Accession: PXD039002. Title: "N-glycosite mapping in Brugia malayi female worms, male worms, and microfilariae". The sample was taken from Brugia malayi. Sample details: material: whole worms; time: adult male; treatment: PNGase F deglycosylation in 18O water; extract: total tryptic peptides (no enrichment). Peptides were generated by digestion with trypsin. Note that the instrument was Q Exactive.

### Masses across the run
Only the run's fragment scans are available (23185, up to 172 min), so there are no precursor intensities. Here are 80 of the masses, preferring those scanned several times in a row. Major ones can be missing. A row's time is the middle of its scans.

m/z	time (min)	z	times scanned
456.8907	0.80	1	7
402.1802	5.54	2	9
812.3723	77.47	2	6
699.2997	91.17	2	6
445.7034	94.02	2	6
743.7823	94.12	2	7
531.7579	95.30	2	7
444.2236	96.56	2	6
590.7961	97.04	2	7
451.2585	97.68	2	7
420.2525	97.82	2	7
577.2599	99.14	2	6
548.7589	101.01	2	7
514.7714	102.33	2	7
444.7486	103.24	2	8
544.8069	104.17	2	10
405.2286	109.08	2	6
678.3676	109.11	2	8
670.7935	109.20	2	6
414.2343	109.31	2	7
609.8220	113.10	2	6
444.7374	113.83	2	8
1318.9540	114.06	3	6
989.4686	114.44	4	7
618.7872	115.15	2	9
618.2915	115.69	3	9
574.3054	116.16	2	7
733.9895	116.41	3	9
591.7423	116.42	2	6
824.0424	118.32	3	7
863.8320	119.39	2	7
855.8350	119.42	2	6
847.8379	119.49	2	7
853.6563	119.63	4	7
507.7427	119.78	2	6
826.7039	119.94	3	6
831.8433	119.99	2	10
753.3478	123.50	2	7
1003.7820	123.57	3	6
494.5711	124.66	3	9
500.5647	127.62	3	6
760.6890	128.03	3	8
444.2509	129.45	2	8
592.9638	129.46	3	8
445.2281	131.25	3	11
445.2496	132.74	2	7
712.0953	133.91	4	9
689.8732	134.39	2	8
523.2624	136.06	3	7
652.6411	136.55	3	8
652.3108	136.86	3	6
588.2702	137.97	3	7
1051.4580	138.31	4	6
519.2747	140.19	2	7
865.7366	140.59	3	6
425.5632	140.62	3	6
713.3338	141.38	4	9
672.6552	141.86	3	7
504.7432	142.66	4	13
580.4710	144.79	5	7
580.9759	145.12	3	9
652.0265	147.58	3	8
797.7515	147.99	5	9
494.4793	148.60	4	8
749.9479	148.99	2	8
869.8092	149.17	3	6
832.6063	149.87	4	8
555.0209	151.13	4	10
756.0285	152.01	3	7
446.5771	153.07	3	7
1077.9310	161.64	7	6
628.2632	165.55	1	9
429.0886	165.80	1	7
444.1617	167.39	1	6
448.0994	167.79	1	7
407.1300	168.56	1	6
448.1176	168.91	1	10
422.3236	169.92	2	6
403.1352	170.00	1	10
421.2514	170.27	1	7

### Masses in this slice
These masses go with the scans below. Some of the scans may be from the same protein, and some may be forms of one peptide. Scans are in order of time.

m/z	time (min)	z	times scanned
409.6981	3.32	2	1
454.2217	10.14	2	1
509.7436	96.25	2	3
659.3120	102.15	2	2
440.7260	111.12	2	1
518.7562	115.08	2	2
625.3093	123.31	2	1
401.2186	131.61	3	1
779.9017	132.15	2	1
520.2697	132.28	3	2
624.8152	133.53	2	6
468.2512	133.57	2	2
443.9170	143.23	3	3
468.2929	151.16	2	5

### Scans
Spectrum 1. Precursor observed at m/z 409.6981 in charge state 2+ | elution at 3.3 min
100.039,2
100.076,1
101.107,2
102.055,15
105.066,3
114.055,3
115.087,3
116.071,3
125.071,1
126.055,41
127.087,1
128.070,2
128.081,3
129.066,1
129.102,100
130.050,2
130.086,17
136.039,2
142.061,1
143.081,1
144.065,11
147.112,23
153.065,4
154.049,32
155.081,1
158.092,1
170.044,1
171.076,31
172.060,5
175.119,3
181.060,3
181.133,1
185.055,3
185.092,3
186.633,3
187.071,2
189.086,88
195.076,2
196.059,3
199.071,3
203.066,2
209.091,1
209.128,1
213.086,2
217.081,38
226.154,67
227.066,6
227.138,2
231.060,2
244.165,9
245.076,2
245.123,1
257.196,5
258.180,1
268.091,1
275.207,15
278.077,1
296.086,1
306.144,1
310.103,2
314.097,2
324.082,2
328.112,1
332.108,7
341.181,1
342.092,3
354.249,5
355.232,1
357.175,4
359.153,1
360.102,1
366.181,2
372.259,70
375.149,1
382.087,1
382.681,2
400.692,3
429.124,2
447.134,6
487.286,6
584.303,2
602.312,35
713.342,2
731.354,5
Putative peptide: SEDDPKK
How sure: secure, 99%
Interpreted peaks:
- 101.107: immonium K
- 102.055: immonium E
- 129.102: y1-H2O
- 130.086: y1-NH3
- 147.112: y1
- 185.092: int. DP-CO
- 189.086: a2
- 199.071: b2-H2O
- 203.066: int. DD-CO
- 213.086: int. DP
- 217.081: b2
- 226.154: int. PK
- 227.066: int. ED-H2O
- 231.060: int. DD
- 245.076: int. ED
- 257.196: y2-H2O
- 258.180: y2-NH3
- 275.207: y2
- 314.097: b3-H2O
- 328.112: int. DDP
- 332.108: b3
- 341.181: int. DPK
- 342.092: int. EDD-H2O
- 354.249: y3-H2O
- 355.232: y3-NH3
- 357.175: y6-H2O^2
- 360.102: int. EDD
- 366.181: y6^2
- 372.259: y3
- 400.692: precursor-H2O^2
- 429.124: b4-H2O
- 447.134: b4
- 487.286: y4
- 584.303: y5-H2O
- 602.312: y5
- 713.342: y6-H2O
- 731.354: y6

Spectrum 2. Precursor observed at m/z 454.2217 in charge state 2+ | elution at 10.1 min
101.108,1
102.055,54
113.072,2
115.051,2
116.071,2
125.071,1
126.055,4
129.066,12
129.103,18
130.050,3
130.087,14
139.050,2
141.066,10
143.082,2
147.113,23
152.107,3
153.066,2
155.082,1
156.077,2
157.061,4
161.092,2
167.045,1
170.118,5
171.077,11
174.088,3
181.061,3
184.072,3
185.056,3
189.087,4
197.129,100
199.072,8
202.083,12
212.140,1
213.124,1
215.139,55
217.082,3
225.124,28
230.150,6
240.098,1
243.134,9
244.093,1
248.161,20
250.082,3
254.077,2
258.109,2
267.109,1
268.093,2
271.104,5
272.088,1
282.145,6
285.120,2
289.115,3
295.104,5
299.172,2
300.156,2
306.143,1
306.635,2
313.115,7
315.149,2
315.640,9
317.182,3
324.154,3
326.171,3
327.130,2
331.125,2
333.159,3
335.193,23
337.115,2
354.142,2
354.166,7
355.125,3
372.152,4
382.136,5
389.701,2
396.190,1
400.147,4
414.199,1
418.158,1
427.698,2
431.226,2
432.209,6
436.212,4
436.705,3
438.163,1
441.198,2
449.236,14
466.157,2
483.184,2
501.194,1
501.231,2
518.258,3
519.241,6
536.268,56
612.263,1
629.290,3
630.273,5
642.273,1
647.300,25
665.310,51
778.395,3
Putative peptide: ELESNSTK
How sure: secure, 99%
Interpreted peaks:
- 101.108: immonium K
- 102.055: a1
- 129.103: y1-H2O
- 130.087: y1-NH3
- 147.113: y1
- 161.092: int. ST-CO
- 171.077: int. ST-H2O
- 174.088: int. SN-CO
- 184.072: int. SN-H2O
- 189.087: int. ST
- 199.072: int. ES-H2O
- 202.083: int. SN
- 215.139: a2
- 217.082: int. ES
- 225.124: y4^2
- 230.150: y2-H2O
- 243.134: b2
- 248.161: y2
- 271.104: int. SNS-H2O
- 289.115: int. SNS
- 313.115: int. ESN-H2O
- 317.182: y3-H2O
- 324.154: y6-H2O^2
- 331.125: int. ESN
- 333.159: y6^2
- 335.193: y3
- 354.166: b3-H2O
- 389.701: y7^2
- 418.158: int. ESNS
- 431.226: y4-H2O
- 432.209: y4-NH3
- 441.198: b4-H2O
- 449.236: y4
- 518.258: y5-H2O
- 519.241: y5-NH3
- 536.268: y5
- 642.273: b6-H2O
- 647.300: y6-H2O
- 665.310: y6
- 778.395: y7

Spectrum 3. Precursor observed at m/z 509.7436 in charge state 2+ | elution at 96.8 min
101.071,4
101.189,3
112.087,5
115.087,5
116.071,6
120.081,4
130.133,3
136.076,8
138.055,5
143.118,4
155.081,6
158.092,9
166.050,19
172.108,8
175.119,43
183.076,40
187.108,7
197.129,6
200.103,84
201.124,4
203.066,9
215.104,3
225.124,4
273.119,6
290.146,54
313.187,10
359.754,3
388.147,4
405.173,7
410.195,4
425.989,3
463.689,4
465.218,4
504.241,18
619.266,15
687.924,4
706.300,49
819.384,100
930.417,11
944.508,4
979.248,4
Putative peptide: AQLSDVDDR
How sure: secure, 99%
Interpreted peaks:
- 101.071: immonium Q
- 112.087: immonium R-NH3
- 158.092: y1-NH3
- 172.108: a2
- 175.119: y1
- 183.076: b2-NH3
- 187.108: int. DV-CO
- 200.103: b2
- 201.124: int. LS
- 203.066: int. SD
- 215.104: int. DV
- 273.119: y2-NH3
- 290.146: y2
- 313.187: b3
- 388.147: y3-NH3
- 405.173: y3
- 410.195: y7^2
- 465.218: y8-H2O^2
- 504.241: y4
- 619.266: y5
- 706.300: y6
- 819.384: y7
- 930.417: y8-NH3

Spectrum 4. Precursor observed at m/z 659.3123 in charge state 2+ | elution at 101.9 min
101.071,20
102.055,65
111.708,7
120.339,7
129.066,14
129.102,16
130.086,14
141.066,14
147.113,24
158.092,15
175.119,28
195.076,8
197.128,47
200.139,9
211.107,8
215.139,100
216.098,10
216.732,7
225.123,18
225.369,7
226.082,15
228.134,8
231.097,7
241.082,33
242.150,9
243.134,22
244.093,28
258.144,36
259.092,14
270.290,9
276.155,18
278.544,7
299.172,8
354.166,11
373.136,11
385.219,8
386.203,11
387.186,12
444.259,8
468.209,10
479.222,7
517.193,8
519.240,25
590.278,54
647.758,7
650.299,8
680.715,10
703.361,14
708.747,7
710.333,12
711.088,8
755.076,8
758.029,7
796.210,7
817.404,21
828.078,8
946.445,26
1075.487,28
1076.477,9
Putative peptide: ELEENIANEEK
How sure: secure, 99%
Interpreted peaks:
- 102.055: a1
- 129.102: y1-H2O
- 130.086: y1-NH3
- 147.113: y1
- 200.139: int. NI-CO
- 215.139: a2
- 216.098: int. EN-CO
- 225.123: b2-H2O
- 226.082: int. EN-H2O
- 228.134: int. NI
- 231.097: int. EE-CO
- 241.082: int. EE-H2O
- 243.134: b2
- 244.093: int. EN
- 258.144: y2-H2O
- 259.092: int. EE
- 276.155: y2
- 299.172: int. NIA
- 354.166: b3-H2O
- 373.136: int. EEN
- 387.186: y3-H2O
- 519.240: y4
- 590.278: y5
- 703.361: y6
- 710.333: b6-H2O
- 817.404: y7
- 946.445: y8
- 1075.487: y9

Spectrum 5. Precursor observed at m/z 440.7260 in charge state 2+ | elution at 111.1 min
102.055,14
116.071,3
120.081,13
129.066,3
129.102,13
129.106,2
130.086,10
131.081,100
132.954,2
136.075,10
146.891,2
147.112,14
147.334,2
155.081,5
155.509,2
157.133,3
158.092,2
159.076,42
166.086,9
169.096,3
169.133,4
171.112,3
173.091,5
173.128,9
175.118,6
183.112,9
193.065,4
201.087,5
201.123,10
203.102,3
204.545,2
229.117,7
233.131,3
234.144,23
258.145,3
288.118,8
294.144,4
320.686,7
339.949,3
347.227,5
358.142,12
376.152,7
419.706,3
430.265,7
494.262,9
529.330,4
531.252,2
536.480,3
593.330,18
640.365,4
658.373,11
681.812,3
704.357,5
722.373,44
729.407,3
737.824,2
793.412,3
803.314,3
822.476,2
Putative peptide: SAEVM[+15.9949]LSK
How sure: secure, 99%
Interpreted peaks:
- 102.055: immonium E
- 129.102: y1-H2O
- 130.086: y1-NH3
- 131.081: a2
- 147.112: y1
- 159.076: b2
- 173.091: int. AE-CO
- 173.128: int. LS-CO
- 183.112: int. LS-H2O
- 201.087: int. AE
- 201.123: int. LS
- 229.117: int. EV
- 234.144: y2
- 288.118: b3
- 347.227: y3
- 358.142: int. EVM[+15.9949]-H2O
- 376.152: int. EVM[+15.9949]
- 430.265: y4-CH4SO
- 494.262: y4
- 529.330: y5-CH4SO
- 593.330: y5
- 658.373: y6-CH4SO
- 704.357: y6-H2O
- 722.373: y6
- 729.407: y7-CH4SO
- 793.412: y7

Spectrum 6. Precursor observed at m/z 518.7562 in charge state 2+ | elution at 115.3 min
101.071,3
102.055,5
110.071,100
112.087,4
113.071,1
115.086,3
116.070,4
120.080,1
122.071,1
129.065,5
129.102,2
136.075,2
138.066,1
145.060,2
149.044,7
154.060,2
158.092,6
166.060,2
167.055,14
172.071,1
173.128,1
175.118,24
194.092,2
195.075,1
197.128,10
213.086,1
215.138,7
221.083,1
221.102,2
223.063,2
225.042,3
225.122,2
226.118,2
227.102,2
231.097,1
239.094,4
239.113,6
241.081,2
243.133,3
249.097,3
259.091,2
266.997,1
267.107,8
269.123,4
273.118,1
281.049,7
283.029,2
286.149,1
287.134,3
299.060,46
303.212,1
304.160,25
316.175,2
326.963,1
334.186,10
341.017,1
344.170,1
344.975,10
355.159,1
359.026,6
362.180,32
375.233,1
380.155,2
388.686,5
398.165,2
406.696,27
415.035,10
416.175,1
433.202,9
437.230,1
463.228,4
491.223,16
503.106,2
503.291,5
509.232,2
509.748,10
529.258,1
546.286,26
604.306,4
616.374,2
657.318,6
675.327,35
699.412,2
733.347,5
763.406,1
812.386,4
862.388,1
Putative peptide: [-17.0265]-QIHELEER
How sure: secure, 99%
Interpreted peaks:
- 101.071: immonium Q
- 102.055: immonium E
- 110.071: immonium H
- 112.087: immonium R-NH3
- 158.092: y1-NH3
- 175.118: y1
- 197.128: a2
- 215.138: int. EL-CO
- 225.122: b2
- 231.097: int. EE-CO
- 239.113: int. HE-CO
- 241.081: int. EE-H2O
- 243.133: int. EL
- 249.097: int. HE-H2O
- 259.091: int. EE
- 267.107: int. HE
- 286.149: y2-H2O
- 287.134: y2-NH3
- 304.160: y2
- 334.186: a3
- 344.170: b3-H2O
- 362.180: b3
- 406.696: y6^2
- 416.175: y3-NH3
- 433.202: y3
- 463.228: a4
- 491.223: b4
- 509.232: int. HELE
- 509.748: precursor-H2O^2
- 529.258: y4-NH3
- 546.286: y4
- 604.306: b5
- 657.318: y5-H2O
- 675.327: y5
- 733.347: b6
- 812.386: y6
- 862.388: b7

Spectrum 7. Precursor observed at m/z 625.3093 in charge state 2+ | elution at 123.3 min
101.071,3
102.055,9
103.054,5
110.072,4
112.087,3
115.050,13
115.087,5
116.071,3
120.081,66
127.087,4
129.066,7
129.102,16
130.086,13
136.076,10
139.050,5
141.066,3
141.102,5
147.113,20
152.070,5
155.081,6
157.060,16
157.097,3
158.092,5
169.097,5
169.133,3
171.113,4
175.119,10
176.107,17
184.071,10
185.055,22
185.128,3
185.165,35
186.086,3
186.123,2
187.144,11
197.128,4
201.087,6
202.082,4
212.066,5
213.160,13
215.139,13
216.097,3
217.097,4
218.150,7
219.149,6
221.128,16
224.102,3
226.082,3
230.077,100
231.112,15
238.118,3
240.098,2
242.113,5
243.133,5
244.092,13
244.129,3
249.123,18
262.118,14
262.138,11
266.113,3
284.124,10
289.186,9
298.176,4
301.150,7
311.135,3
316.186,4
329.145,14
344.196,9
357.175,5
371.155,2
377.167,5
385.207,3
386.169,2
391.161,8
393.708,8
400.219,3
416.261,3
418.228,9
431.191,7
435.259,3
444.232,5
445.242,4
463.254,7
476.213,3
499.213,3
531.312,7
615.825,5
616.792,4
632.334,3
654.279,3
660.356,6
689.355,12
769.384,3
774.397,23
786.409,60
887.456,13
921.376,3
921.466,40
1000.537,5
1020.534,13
Putative peptide: NN[+0.9840]VFNELEAAK
How sure: favoured, 65%
Other contenders: N[+0.9840]NVFNELEAAK (outside chance, 30%)
Interpreted peaks (first sequence):
- 102.055: immonium E
- 120.081: immonium F
- 129.102: y1-H2O
- 130.086: y1-NH3
- 147.113: y1
- 202.082: a2
- 212.066: b2-H2O
- 218.150: y2
- 230.077: b2
- 289.186: y3
- 301.150: a3
- 311.135: b3-H2O
- 329.145: b3
- 357.175: int. NEL
- 385.207: int. LEAA
- 391.161: int. FNE
- 400.219: y4-H2O
- 418.228: y4
- 476.213: b4
- 531.312: y5
- 616.792: precursor-NH3^2
- 660.356: y6
- 774.397: y7
- 921.466: y8
- 1020.534: y9

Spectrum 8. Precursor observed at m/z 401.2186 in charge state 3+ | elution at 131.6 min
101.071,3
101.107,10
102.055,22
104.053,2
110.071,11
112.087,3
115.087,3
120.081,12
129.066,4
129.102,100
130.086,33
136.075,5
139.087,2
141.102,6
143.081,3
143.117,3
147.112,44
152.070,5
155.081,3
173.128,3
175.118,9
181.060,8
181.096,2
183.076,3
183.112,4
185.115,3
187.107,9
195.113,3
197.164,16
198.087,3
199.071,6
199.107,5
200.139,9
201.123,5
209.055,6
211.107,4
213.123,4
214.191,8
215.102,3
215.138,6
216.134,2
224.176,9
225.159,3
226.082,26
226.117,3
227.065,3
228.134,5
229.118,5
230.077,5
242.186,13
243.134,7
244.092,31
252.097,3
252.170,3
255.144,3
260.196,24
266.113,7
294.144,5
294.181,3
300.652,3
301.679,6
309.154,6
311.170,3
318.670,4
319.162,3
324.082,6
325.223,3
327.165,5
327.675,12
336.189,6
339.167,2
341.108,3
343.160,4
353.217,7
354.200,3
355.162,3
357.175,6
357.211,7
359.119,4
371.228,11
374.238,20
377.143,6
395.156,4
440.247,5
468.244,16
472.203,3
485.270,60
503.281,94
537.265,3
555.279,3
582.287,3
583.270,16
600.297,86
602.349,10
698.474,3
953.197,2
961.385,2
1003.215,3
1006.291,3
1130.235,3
Putative peptide: KIENDVENLK
How sure: secure, 99%
Interpreted peaks:
- 101.107: a1
- 102.055: immonium E
- 129.102: y1-H2O
- 130.086: y1-NH3
- 147.112: y1
- 187.107: int. DV-CO
- 200.139: int. NL-CO
- 201.123: int. VE-CO
- 211.107: int. VE-H2O
- 214.191: a2
- 215.102: int. DV
- 215.138: int. IE-CO
- 224.176: b2-H2O
- 225.159: b2-NH3
- 226.082: int. EN-H2O
- 228.134: int. NL
- 229.118: int. VE
- 230.077: int. ND
- 242.186: b2
- 243.134: int. IE
- 244.092: int. EN
- 260.196: y2
- 300.652: b5^2
- 301.679: y5^2
- 339.167: int. IEN-H2O
- 341.108: int. END-H2O
- 343.160: int. VEN
- 353.217: b3-H2O
- 354.200: b3-NH3
- 357.175: int. IEN
- 357.211: y3-NH3
- 359.119: int. END
- 371.228: b3
- 374.238: y3
- 468.244: b4-NH3
- 472.203: int. IEND
- 485.270: b4
- 503.281: y4
- 582.287: b5-H2O
- 583.270: b5-NH3
- 600.297: b5
- 602.349: y5

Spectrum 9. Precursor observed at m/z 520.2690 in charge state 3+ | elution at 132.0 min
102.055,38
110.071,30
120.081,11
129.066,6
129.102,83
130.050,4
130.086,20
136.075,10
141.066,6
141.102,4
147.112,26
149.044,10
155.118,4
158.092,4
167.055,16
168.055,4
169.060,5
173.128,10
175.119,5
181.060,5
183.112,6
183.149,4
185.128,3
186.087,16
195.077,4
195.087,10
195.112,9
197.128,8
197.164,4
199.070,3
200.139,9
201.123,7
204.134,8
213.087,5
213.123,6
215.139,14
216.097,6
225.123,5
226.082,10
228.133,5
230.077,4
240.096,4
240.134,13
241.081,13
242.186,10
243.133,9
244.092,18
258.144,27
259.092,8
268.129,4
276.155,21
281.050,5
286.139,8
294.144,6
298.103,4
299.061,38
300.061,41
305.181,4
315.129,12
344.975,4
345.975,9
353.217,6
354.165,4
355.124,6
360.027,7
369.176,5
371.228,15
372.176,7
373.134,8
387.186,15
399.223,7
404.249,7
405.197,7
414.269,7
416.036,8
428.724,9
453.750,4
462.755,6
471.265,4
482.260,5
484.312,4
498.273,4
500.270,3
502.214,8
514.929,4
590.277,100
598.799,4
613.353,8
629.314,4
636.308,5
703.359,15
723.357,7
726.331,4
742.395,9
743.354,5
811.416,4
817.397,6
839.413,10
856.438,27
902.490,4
Compared with scan 4, this peptide measures about 241.18 Da heavier. The peaks in common include scan 4's y1, y2, y5, y6 and y7. Moved by the same mass: that scan's b2 to 484.312 (b4 here).
Putative peptide: IKELEENIANEEK
How sure: secure, 99%
Interpreted peaks:
- 102.055: immonium E
- 129.102: y1-H2O
- 130.086: y1-NH3
- 147.112: y1
- 242.186: b2
- 258.144: y2-H2O
- 276.155: y2
- 315.129: int. ANE
- 353.217: b3-H2O
- 354.165: int. ELE-H2O
- 355.124: int. EEN-H2O
- 371.228: b3
- 372.176: int. ELE
- 373.134: int. EEN
- 387.186: y3-H2O
- 405.197: y3
- 428.724: b7^2
- 484.312: b4
- 500.270: int. KELE
- 502.214: y4-NH3
- 590.277: y5
- 613.353: b5
- 703.359: y6
- 723.357: y12^2
- 742.395: b6
- 817.397: y7
- 839.413: b7-NH3
- 856.438: b7

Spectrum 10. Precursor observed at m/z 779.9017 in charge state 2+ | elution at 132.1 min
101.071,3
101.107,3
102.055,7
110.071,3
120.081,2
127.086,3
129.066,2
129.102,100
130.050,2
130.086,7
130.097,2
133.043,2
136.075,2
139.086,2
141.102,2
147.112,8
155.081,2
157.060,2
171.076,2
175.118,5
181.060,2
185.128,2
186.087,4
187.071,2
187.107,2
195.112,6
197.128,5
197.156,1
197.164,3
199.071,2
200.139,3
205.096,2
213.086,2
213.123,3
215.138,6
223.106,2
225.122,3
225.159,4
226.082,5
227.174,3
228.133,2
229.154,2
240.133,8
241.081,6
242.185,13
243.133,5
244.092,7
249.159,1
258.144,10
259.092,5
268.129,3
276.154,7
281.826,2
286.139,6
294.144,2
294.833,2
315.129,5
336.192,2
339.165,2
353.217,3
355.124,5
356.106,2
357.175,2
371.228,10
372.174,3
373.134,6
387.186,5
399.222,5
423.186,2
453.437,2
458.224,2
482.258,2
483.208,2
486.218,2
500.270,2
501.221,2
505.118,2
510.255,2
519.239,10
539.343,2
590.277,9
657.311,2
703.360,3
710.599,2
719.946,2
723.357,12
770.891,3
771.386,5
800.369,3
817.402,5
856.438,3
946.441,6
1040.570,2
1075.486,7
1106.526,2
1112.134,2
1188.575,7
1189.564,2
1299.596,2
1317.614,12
Same neutral mass as scan 9, at another charge and at about the same time. The peaks in common include that scan's b3, b7, y1, y2, y5, y6, y7 and y12^2.
Putative peptide: IKELEENIANEEK
How sure: secure, 99%
Interpreted peaks:
- 101.107: immonium K
- 102.055: immonium E
- 129.102: y1-H2O
- 130.086: y1-NH3
- 147.112: y1
- 225.159: b2-NH3
- 242.185: b2
- 258.144: y2-H2O
- 276.154: y2
- 315.129: int. ANE
- 339.165: int. ENI-H2O
- 353.217: b3-H2O
- 355.124: int. EEN-H2O
- 357.175: int. ENI
- 371.228: b3
- 372.174: int. ELE
- 373.134: int. EEN
- 387.186: y3-H2O
- 486.218: int. LEEN
- 500.270: int. KELE
- 519.239: y4
- 590.277: y5
- 703.360: y6
- 723.357: y12^2
- 770.891: precursor-H2O^2
- 771.386: precursor-NH3^2
- 800.369: y7-NH3
- 817.402: y7
- 856.438: b7
- 946.441: y8
- 1075.486: y9
- 1188.575: y10
- 1299.596: y11-H2O
- 1317.614: y11

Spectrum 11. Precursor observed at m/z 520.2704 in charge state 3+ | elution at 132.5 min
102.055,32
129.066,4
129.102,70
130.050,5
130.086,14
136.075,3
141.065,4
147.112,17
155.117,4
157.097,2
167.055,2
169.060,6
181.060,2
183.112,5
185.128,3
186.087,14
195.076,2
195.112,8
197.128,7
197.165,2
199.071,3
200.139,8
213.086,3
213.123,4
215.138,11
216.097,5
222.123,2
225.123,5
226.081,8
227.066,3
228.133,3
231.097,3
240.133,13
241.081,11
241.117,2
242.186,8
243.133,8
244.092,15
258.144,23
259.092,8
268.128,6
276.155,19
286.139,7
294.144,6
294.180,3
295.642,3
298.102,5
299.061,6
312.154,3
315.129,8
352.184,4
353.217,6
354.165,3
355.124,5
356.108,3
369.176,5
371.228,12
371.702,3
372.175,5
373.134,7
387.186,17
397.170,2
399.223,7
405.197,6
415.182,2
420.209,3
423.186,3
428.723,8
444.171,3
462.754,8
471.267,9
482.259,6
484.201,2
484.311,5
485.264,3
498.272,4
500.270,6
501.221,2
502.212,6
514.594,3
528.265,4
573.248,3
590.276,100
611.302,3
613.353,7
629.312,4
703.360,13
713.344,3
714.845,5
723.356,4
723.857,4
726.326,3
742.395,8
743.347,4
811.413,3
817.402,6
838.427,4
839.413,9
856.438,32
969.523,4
The same neutral mass as scan 10, at another charge and at about the same time. The peaks in common include that scan's b3, b7, y1, y2, y5, y6, y7 and y12^2.
Putative peptide: IKELEENIANEEK
How sure: secure, 99%
Interpreted peaks:
- 102.055: immonium E
- 129.102: y1-H2O
- 130.086: y1-NH3
- 147.112: y1
- 185.128: int. IA
- 186.087: int. AN
- 200.139: int. NI-CO
- 215.138: int. EL-CO
- 216.097: int. EN-CO
- 225.123: int. EL-H2O
- 226.081: int. EN-H2O
- 228.133: int. NI
- 231.097: int. EE-CO
- 241.081: int. EE-H2O
- 242.186: b2
- 243.133: int. EL
- 244.092: int. EN
- 258.144: y2-H2O
- 259.092: int. EE
- 276.155: y2
- 295.642: y5^2
- 315.129: int. ANE
- 352.184: y6^2
- 353.217: b3-H2O
- 354.165: int. ELE-H2O
- 355.124: int. EEN-H2O
- 371.228: b3
- 371.702: b6^2
- 372.175: int. ELE
- 373.134: int. EEN
- 387.186: y3-H2O
- 405.197: y3
- 420.209: b7-NH3^2
- 428.723: b7^2
- 444.171: int. ANEE
- 484.311: b4
- 485.264: b8^2
- 500.270: int. KELE
- 501.221: int. ELEE
- 502.212: y4-NH3
- 514.594: precursor-NH3^3
- 573.248: y5-NH3
- 590.276: y5
- 613.353: b5
- 703.360: y6
- 714.845: y12-NH3^2
- 723.356: y12^2
- 723.857: y12^2 isotope
- 742.395: b6
- 817.402: y7
- 838.427: b7-H2O
- 839.413: b7-NH3
- 856.438: b7
- 969.523: b8

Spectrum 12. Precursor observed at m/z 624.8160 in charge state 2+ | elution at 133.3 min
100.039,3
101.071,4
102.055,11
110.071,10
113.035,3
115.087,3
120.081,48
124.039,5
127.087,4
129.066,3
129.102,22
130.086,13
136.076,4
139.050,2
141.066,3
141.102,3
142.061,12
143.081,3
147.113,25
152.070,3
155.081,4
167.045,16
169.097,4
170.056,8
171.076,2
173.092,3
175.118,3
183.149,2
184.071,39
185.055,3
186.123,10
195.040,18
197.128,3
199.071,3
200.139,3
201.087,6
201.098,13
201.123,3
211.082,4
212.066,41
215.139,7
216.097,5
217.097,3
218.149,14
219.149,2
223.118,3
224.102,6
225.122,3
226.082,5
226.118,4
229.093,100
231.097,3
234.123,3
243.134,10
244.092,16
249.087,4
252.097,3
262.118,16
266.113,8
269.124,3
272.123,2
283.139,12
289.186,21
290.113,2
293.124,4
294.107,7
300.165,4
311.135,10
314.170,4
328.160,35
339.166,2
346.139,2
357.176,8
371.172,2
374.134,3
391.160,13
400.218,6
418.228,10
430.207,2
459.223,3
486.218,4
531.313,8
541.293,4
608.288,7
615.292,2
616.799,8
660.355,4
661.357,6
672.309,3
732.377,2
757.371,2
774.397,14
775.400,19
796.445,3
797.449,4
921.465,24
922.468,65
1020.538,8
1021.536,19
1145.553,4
Putative peptide: NNVFNELEAAK
How sure: secure, 99%
Interpreted peaks:
- 102.055: immonium E
- 115.087: int. AA-CO
- 120.081: immonium F
- 129.102: y1-H2O
- 130.086: y1-NH3
- 143.081: int. AA
- 147.113: y1
- 173.092: int. EA-CO
- 200.139: y2-H2O
- 201.087: int. EA
- 201.098: a2
- 201.123: y2-NH3
- 211.082: b2-H2O
- 212.066: b2-NH3
- 215.139: int. EL-CO
- 216.097: int. NE-CO
- 218.149: y2
- 225.122: int. EL-H2O
- 226.082: int. NE-H2O
- 229.093: b2
- 234.123: int. FN-CO
- 243.134: int. EL
- 244.092: int. NE
- 262.118: int. FN
- 272.123: int. EAA
- 289.186: y3
- 300.165: a3
- 311.135: b3-NH3
- 314.170: int. LEA
- 328.160: b3
- 339.166: int. NEL-H2O
- 357.176: int. NEL
- 391.160: int. FNE
- 400.218: y4-H2O
- 418.228: y4
- 486.218: int. NELE
- 531.313: y5
- 660.355: y6
- 757.371: y7-NH3
- 774.397: y7
- 921.465: y8
- 1020.538: y9

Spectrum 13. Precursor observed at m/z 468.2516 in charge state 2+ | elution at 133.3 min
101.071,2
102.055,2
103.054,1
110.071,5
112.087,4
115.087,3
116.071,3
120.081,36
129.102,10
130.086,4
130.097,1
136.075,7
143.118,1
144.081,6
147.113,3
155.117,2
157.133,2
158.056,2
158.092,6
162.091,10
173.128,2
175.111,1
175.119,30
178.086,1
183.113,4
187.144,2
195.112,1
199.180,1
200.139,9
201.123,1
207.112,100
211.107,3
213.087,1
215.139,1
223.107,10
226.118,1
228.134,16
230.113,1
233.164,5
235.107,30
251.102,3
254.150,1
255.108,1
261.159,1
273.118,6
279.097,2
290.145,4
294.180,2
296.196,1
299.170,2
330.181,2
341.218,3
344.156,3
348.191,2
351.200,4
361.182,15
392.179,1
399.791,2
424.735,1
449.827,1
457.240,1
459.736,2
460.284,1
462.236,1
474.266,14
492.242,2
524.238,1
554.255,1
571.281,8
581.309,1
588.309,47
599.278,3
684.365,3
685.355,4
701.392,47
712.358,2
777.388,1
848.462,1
Putative peptide: SFINLADR
How sure: secure, 99%
Interpreted peaks:
- 112.087: immonium R-NH3
- 120.081: immonium F
- 158.092: y1-NH3
- 175.119: y1
- 200.139: int. IN-CO
- 207.112: a2
- 228.134: int. IN
- 233.164: int. FI-CO
- 235.107: b2
- 261.159: int. FI
- 273.118: y2-NH3
- 290.145: y2
- 299.170: int. NLA
- 330.181: b3-H2O
- 341.218: int. INL
- 344.156: y3-NH3
- 348.191: b3
- 351.200: y6^2
- 361.182: y3
- 424.735: y7^2
- 457.240: y4-NH3
- 459.736: precursor-NH3^2
- 462.236: b4
- 474.266: y4
- 571.281: y5-NH3
- 588.309: y5
- 684.365: y6-NH3
- 701.392: y6
- 848.462: y7

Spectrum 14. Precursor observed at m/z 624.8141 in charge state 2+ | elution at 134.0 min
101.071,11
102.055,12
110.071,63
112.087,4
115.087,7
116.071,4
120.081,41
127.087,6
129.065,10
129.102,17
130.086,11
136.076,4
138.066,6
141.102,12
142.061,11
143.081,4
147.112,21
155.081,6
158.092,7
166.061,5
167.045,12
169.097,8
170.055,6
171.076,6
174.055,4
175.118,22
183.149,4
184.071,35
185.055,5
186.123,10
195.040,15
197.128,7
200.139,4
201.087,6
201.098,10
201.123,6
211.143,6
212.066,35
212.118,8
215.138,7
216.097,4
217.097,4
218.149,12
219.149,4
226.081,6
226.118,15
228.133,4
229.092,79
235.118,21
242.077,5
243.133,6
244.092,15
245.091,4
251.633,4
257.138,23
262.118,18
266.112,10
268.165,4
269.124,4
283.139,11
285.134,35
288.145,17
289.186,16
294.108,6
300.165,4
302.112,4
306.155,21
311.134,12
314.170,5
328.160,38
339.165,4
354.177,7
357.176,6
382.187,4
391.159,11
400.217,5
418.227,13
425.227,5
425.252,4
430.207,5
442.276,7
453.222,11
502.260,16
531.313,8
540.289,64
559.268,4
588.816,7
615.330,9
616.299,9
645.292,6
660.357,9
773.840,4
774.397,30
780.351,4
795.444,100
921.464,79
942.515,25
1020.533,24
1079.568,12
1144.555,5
The same precursor as scan 12. Recurring here: scan 12's y2, y3, y4, y5, y6, y7, y8 and y9.
Putative peptide: NNVFNELEAAK
How sure: secure, 99%
Interpreted peaks:
- 102.055: immonium E
- 120.081: immonium F
- 129.102: y1-H2O
- 130.086: y1-NH3
- 147.112: y1
- 200.139: y2-H2O
- 201.098: a2
- 201.123: y2-NH3
- 212.066: b2-NH3
- 218.149: y2
- 229.092: b2
- 289.186: y3
- 300.165: a3
- 311.134: b3-NH3
- 314.170: int. LEA
- 328.160: b3
- 339.165: int. NEL-H2O
- 357.176: int. NEL
- 391.159: int. FNE
- 400.217: y4-H2O
- 418.227: y4
- 502.260: y9-NH3^2
- 531.313: y5
- 616.299: precursor-NH3^2
- 660.357: y6
- 774.397: y7
- 921.464: y8
- 1020.533: y9

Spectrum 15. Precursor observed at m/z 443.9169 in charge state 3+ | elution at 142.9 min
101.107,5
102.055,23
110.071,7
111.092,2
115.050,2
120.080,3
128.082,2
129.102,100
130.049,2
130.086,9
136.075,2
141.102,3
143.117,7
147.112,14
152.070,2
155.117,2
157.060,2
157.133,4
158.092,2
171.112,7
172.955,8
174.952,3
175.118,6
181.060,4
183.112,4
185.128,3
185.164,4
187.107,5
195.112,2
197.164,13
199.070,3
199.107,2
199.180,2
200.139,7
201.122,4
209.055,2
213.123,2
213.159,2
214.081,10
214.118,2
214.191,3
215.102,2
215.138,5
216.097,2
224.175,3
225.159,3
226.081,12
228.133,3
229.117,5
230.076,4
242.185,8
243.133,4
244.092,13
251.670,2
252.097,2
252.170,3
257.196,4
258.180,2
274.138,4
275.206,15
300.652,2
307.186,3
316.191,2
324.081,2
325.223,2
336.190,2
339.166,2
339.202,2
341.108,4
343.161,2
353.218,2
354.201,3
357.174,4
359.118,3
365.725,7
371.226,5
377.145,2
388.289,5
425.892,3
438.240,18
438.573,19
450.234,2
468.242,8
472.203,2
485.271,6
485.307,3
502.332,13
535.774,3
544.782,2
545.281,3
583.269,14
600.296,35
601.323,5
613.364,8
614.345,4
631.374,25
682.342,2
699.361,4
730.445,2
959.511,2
Relative to scan 8, this peptide measures about 128.09 Da heavier. The peaks in common include scan 8's b2, b3, b4, b5, b5^2 and y1. Shifted by that mass, divided by the ion's charge: scan 8's y2 to 388.289 (y3 here), y3 to 502.332 (y4 here), y4 to 631.374 (y5 here), y5 to 730.445 (y6 here), y5^2 to 365.725 (y6^2 here).
Putative peptide: KIENDVENLKK
How sure: secure, 99%
Interpreted peaks:
- 101.107: a1
- 102.055: immonium E
- 129.102: y1-H2O
- 130.086: y1-NH3
- 147.112: y1
- 187.107: int. DV-CO
- 200.139: int. NL-CO
- 201.122: int. VE-CO
- 214.191: a2
- 215.102: int. DV
- 215.138: int. IE-CO
- 216.097: int. EN-CO
- 224.175: b2-H2O
- 225.159: b2-NH3
- 226.081: int. EN-H2O
- 228.133: int. NL
- 229.117: int. VE
- 230.076: int. ND
- 242.185: b2
- 243.133: int. IE
- 244.092: int. EN
- 251.670: y4^2
- 257.196: y2-H2O
- 258.180: y2-NH3
- 275.206: y2
- 300.652: b5^2
- 307.186: y5-H2O^2
- 316.191: y5^2
- 339.166: int. IEN-H2O
- 341.108: int. END-H2O
- 343.161: int. VEN
- 353.218: b3-H2O
- 354.201: b3-NH3
- 357.174: int. IEN
- 359.118: int. END
- 365.725: y6^2
- 371.226: b3
- 388.289: y3
- 438.240: precursor-NH3^3
- 438.573: precursor-NH3^3 isotope
- 468.242: b4-NH3
- 472.203: int. IEND
- 485.271: b4
- 485.307: y4-NH3
- 502.332: y4
- 535.774: y9-H2O^2
- 544.782: y9^2
- 545.281: y9^2 isotope
- 583.269: b5-NH3
- 600.296: b5
- 601.323: y10^2
- 613.364: y5-H2O
- 614.345: y5-NH3
- 631.374: y5
- 682.342: b6-NH3
- 699.361: b6
- 730.445: y6
- 959.511: y8

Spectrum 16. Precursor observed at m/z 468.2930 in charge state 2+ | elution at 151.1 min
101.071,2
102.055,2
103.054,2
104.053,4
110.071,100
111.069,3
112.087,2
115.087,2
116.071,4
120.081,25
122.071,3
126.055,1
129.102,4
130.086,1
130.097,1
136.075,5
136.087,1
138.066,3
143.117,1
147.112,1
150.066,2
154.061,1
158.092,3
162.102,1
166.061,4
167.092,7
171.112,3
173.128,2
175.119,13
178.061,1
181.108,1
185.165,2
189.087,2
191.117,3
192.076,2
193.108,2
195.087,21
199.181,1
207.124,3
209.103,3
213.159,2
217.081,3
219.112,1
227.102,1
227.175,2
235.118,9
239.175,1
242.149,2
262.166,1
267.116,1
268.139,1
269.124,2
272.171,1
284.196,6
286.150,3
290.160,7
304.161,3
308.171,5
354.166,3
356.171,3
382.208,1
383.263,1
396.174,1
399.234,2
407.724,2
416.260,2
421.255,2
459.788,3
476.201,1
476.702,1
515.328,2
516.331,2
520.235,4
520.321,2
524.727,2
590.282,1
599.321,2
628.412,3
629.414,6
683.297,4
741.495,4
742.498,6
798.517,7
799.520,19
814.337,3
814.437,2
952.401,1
Putative peptide: HGLLVLQR
How sure: secure, 99%
Interpreted peaks:
- 101.071: immonium Q
- 110.071: immonium H
- 112.087: immonium R-NH3
- 143.117: int. GL-CO
- 158.092: y1-NH3
- 167.092: a2
- 171.112: int. GL
- 175.119: y1
- 185.165: int. LV-CO
- 195.087: b2
- 199.181: int. LL-CO
- 213.159: int. LV
- 227.175: int. LL
- 242.149: int. LQ
- 284.196: int. GLL
- 286.150: y2-NH3
- 290.160: b3-H2O
- 308.171: b3
- 383.263: int. GLLV
- 399.234: y3-NH3
- 416.260: y3
- 421.255: b4
- 515.328: y4
- 520.321: b5
- 628.412: y5
- 741.495: y6
- 798.517: y7

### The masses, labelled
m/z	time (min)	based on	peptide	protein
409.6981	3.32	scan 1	SEDDPKK	bma-unc-54.2
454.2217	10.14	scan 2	ELESNSTK	bma-unc-54.2
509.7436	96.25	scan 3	AQLSDVDDR	bma-unc-54.2
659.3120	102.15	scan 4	ELEENIANEEK	bma-unc-54.2
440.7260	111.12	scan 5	SAEVM[+15.9949]LSK	bma-unc-54.2
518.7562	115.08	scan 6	[-17.0265]-QIHELEER	bma-unc-54.2
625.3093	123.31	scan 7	NN[+0.9840]VFNELEAAK (site uncertain)	bma-unc-54.2
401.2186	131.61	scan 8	KIENDVENLK	bma-unc-54.2
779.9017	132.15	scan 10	IKELEENIANEEK	bma-unc-54.2
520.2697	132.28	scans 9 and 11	IKELEENIANEEK	bma-unc-54.2
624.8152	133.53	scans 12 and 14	NNVFNELEAAK	bma-unc-54.2
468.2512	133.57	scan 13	SFINLADR	bma-unc-54.2
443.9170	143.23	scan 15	KIENDVENLKK	bma-unc-54.2
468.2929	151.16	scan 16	HGLLVLQR	bma-unc-54.2

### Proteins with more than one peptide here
- Scans 1, 2, 3, 4, 5, 6, 7, 8, 9, 10, 11, 12, 13, 14, 15 and 16: 12 peptides of BMA-UNC-54 (bma-unc-54.2, A0A0K0JD94). These scans cover residues 737-751, 801-808, 816-823, 863-875, 879-886, 892-911, 925-932 and 949-959 of its 1957 residues.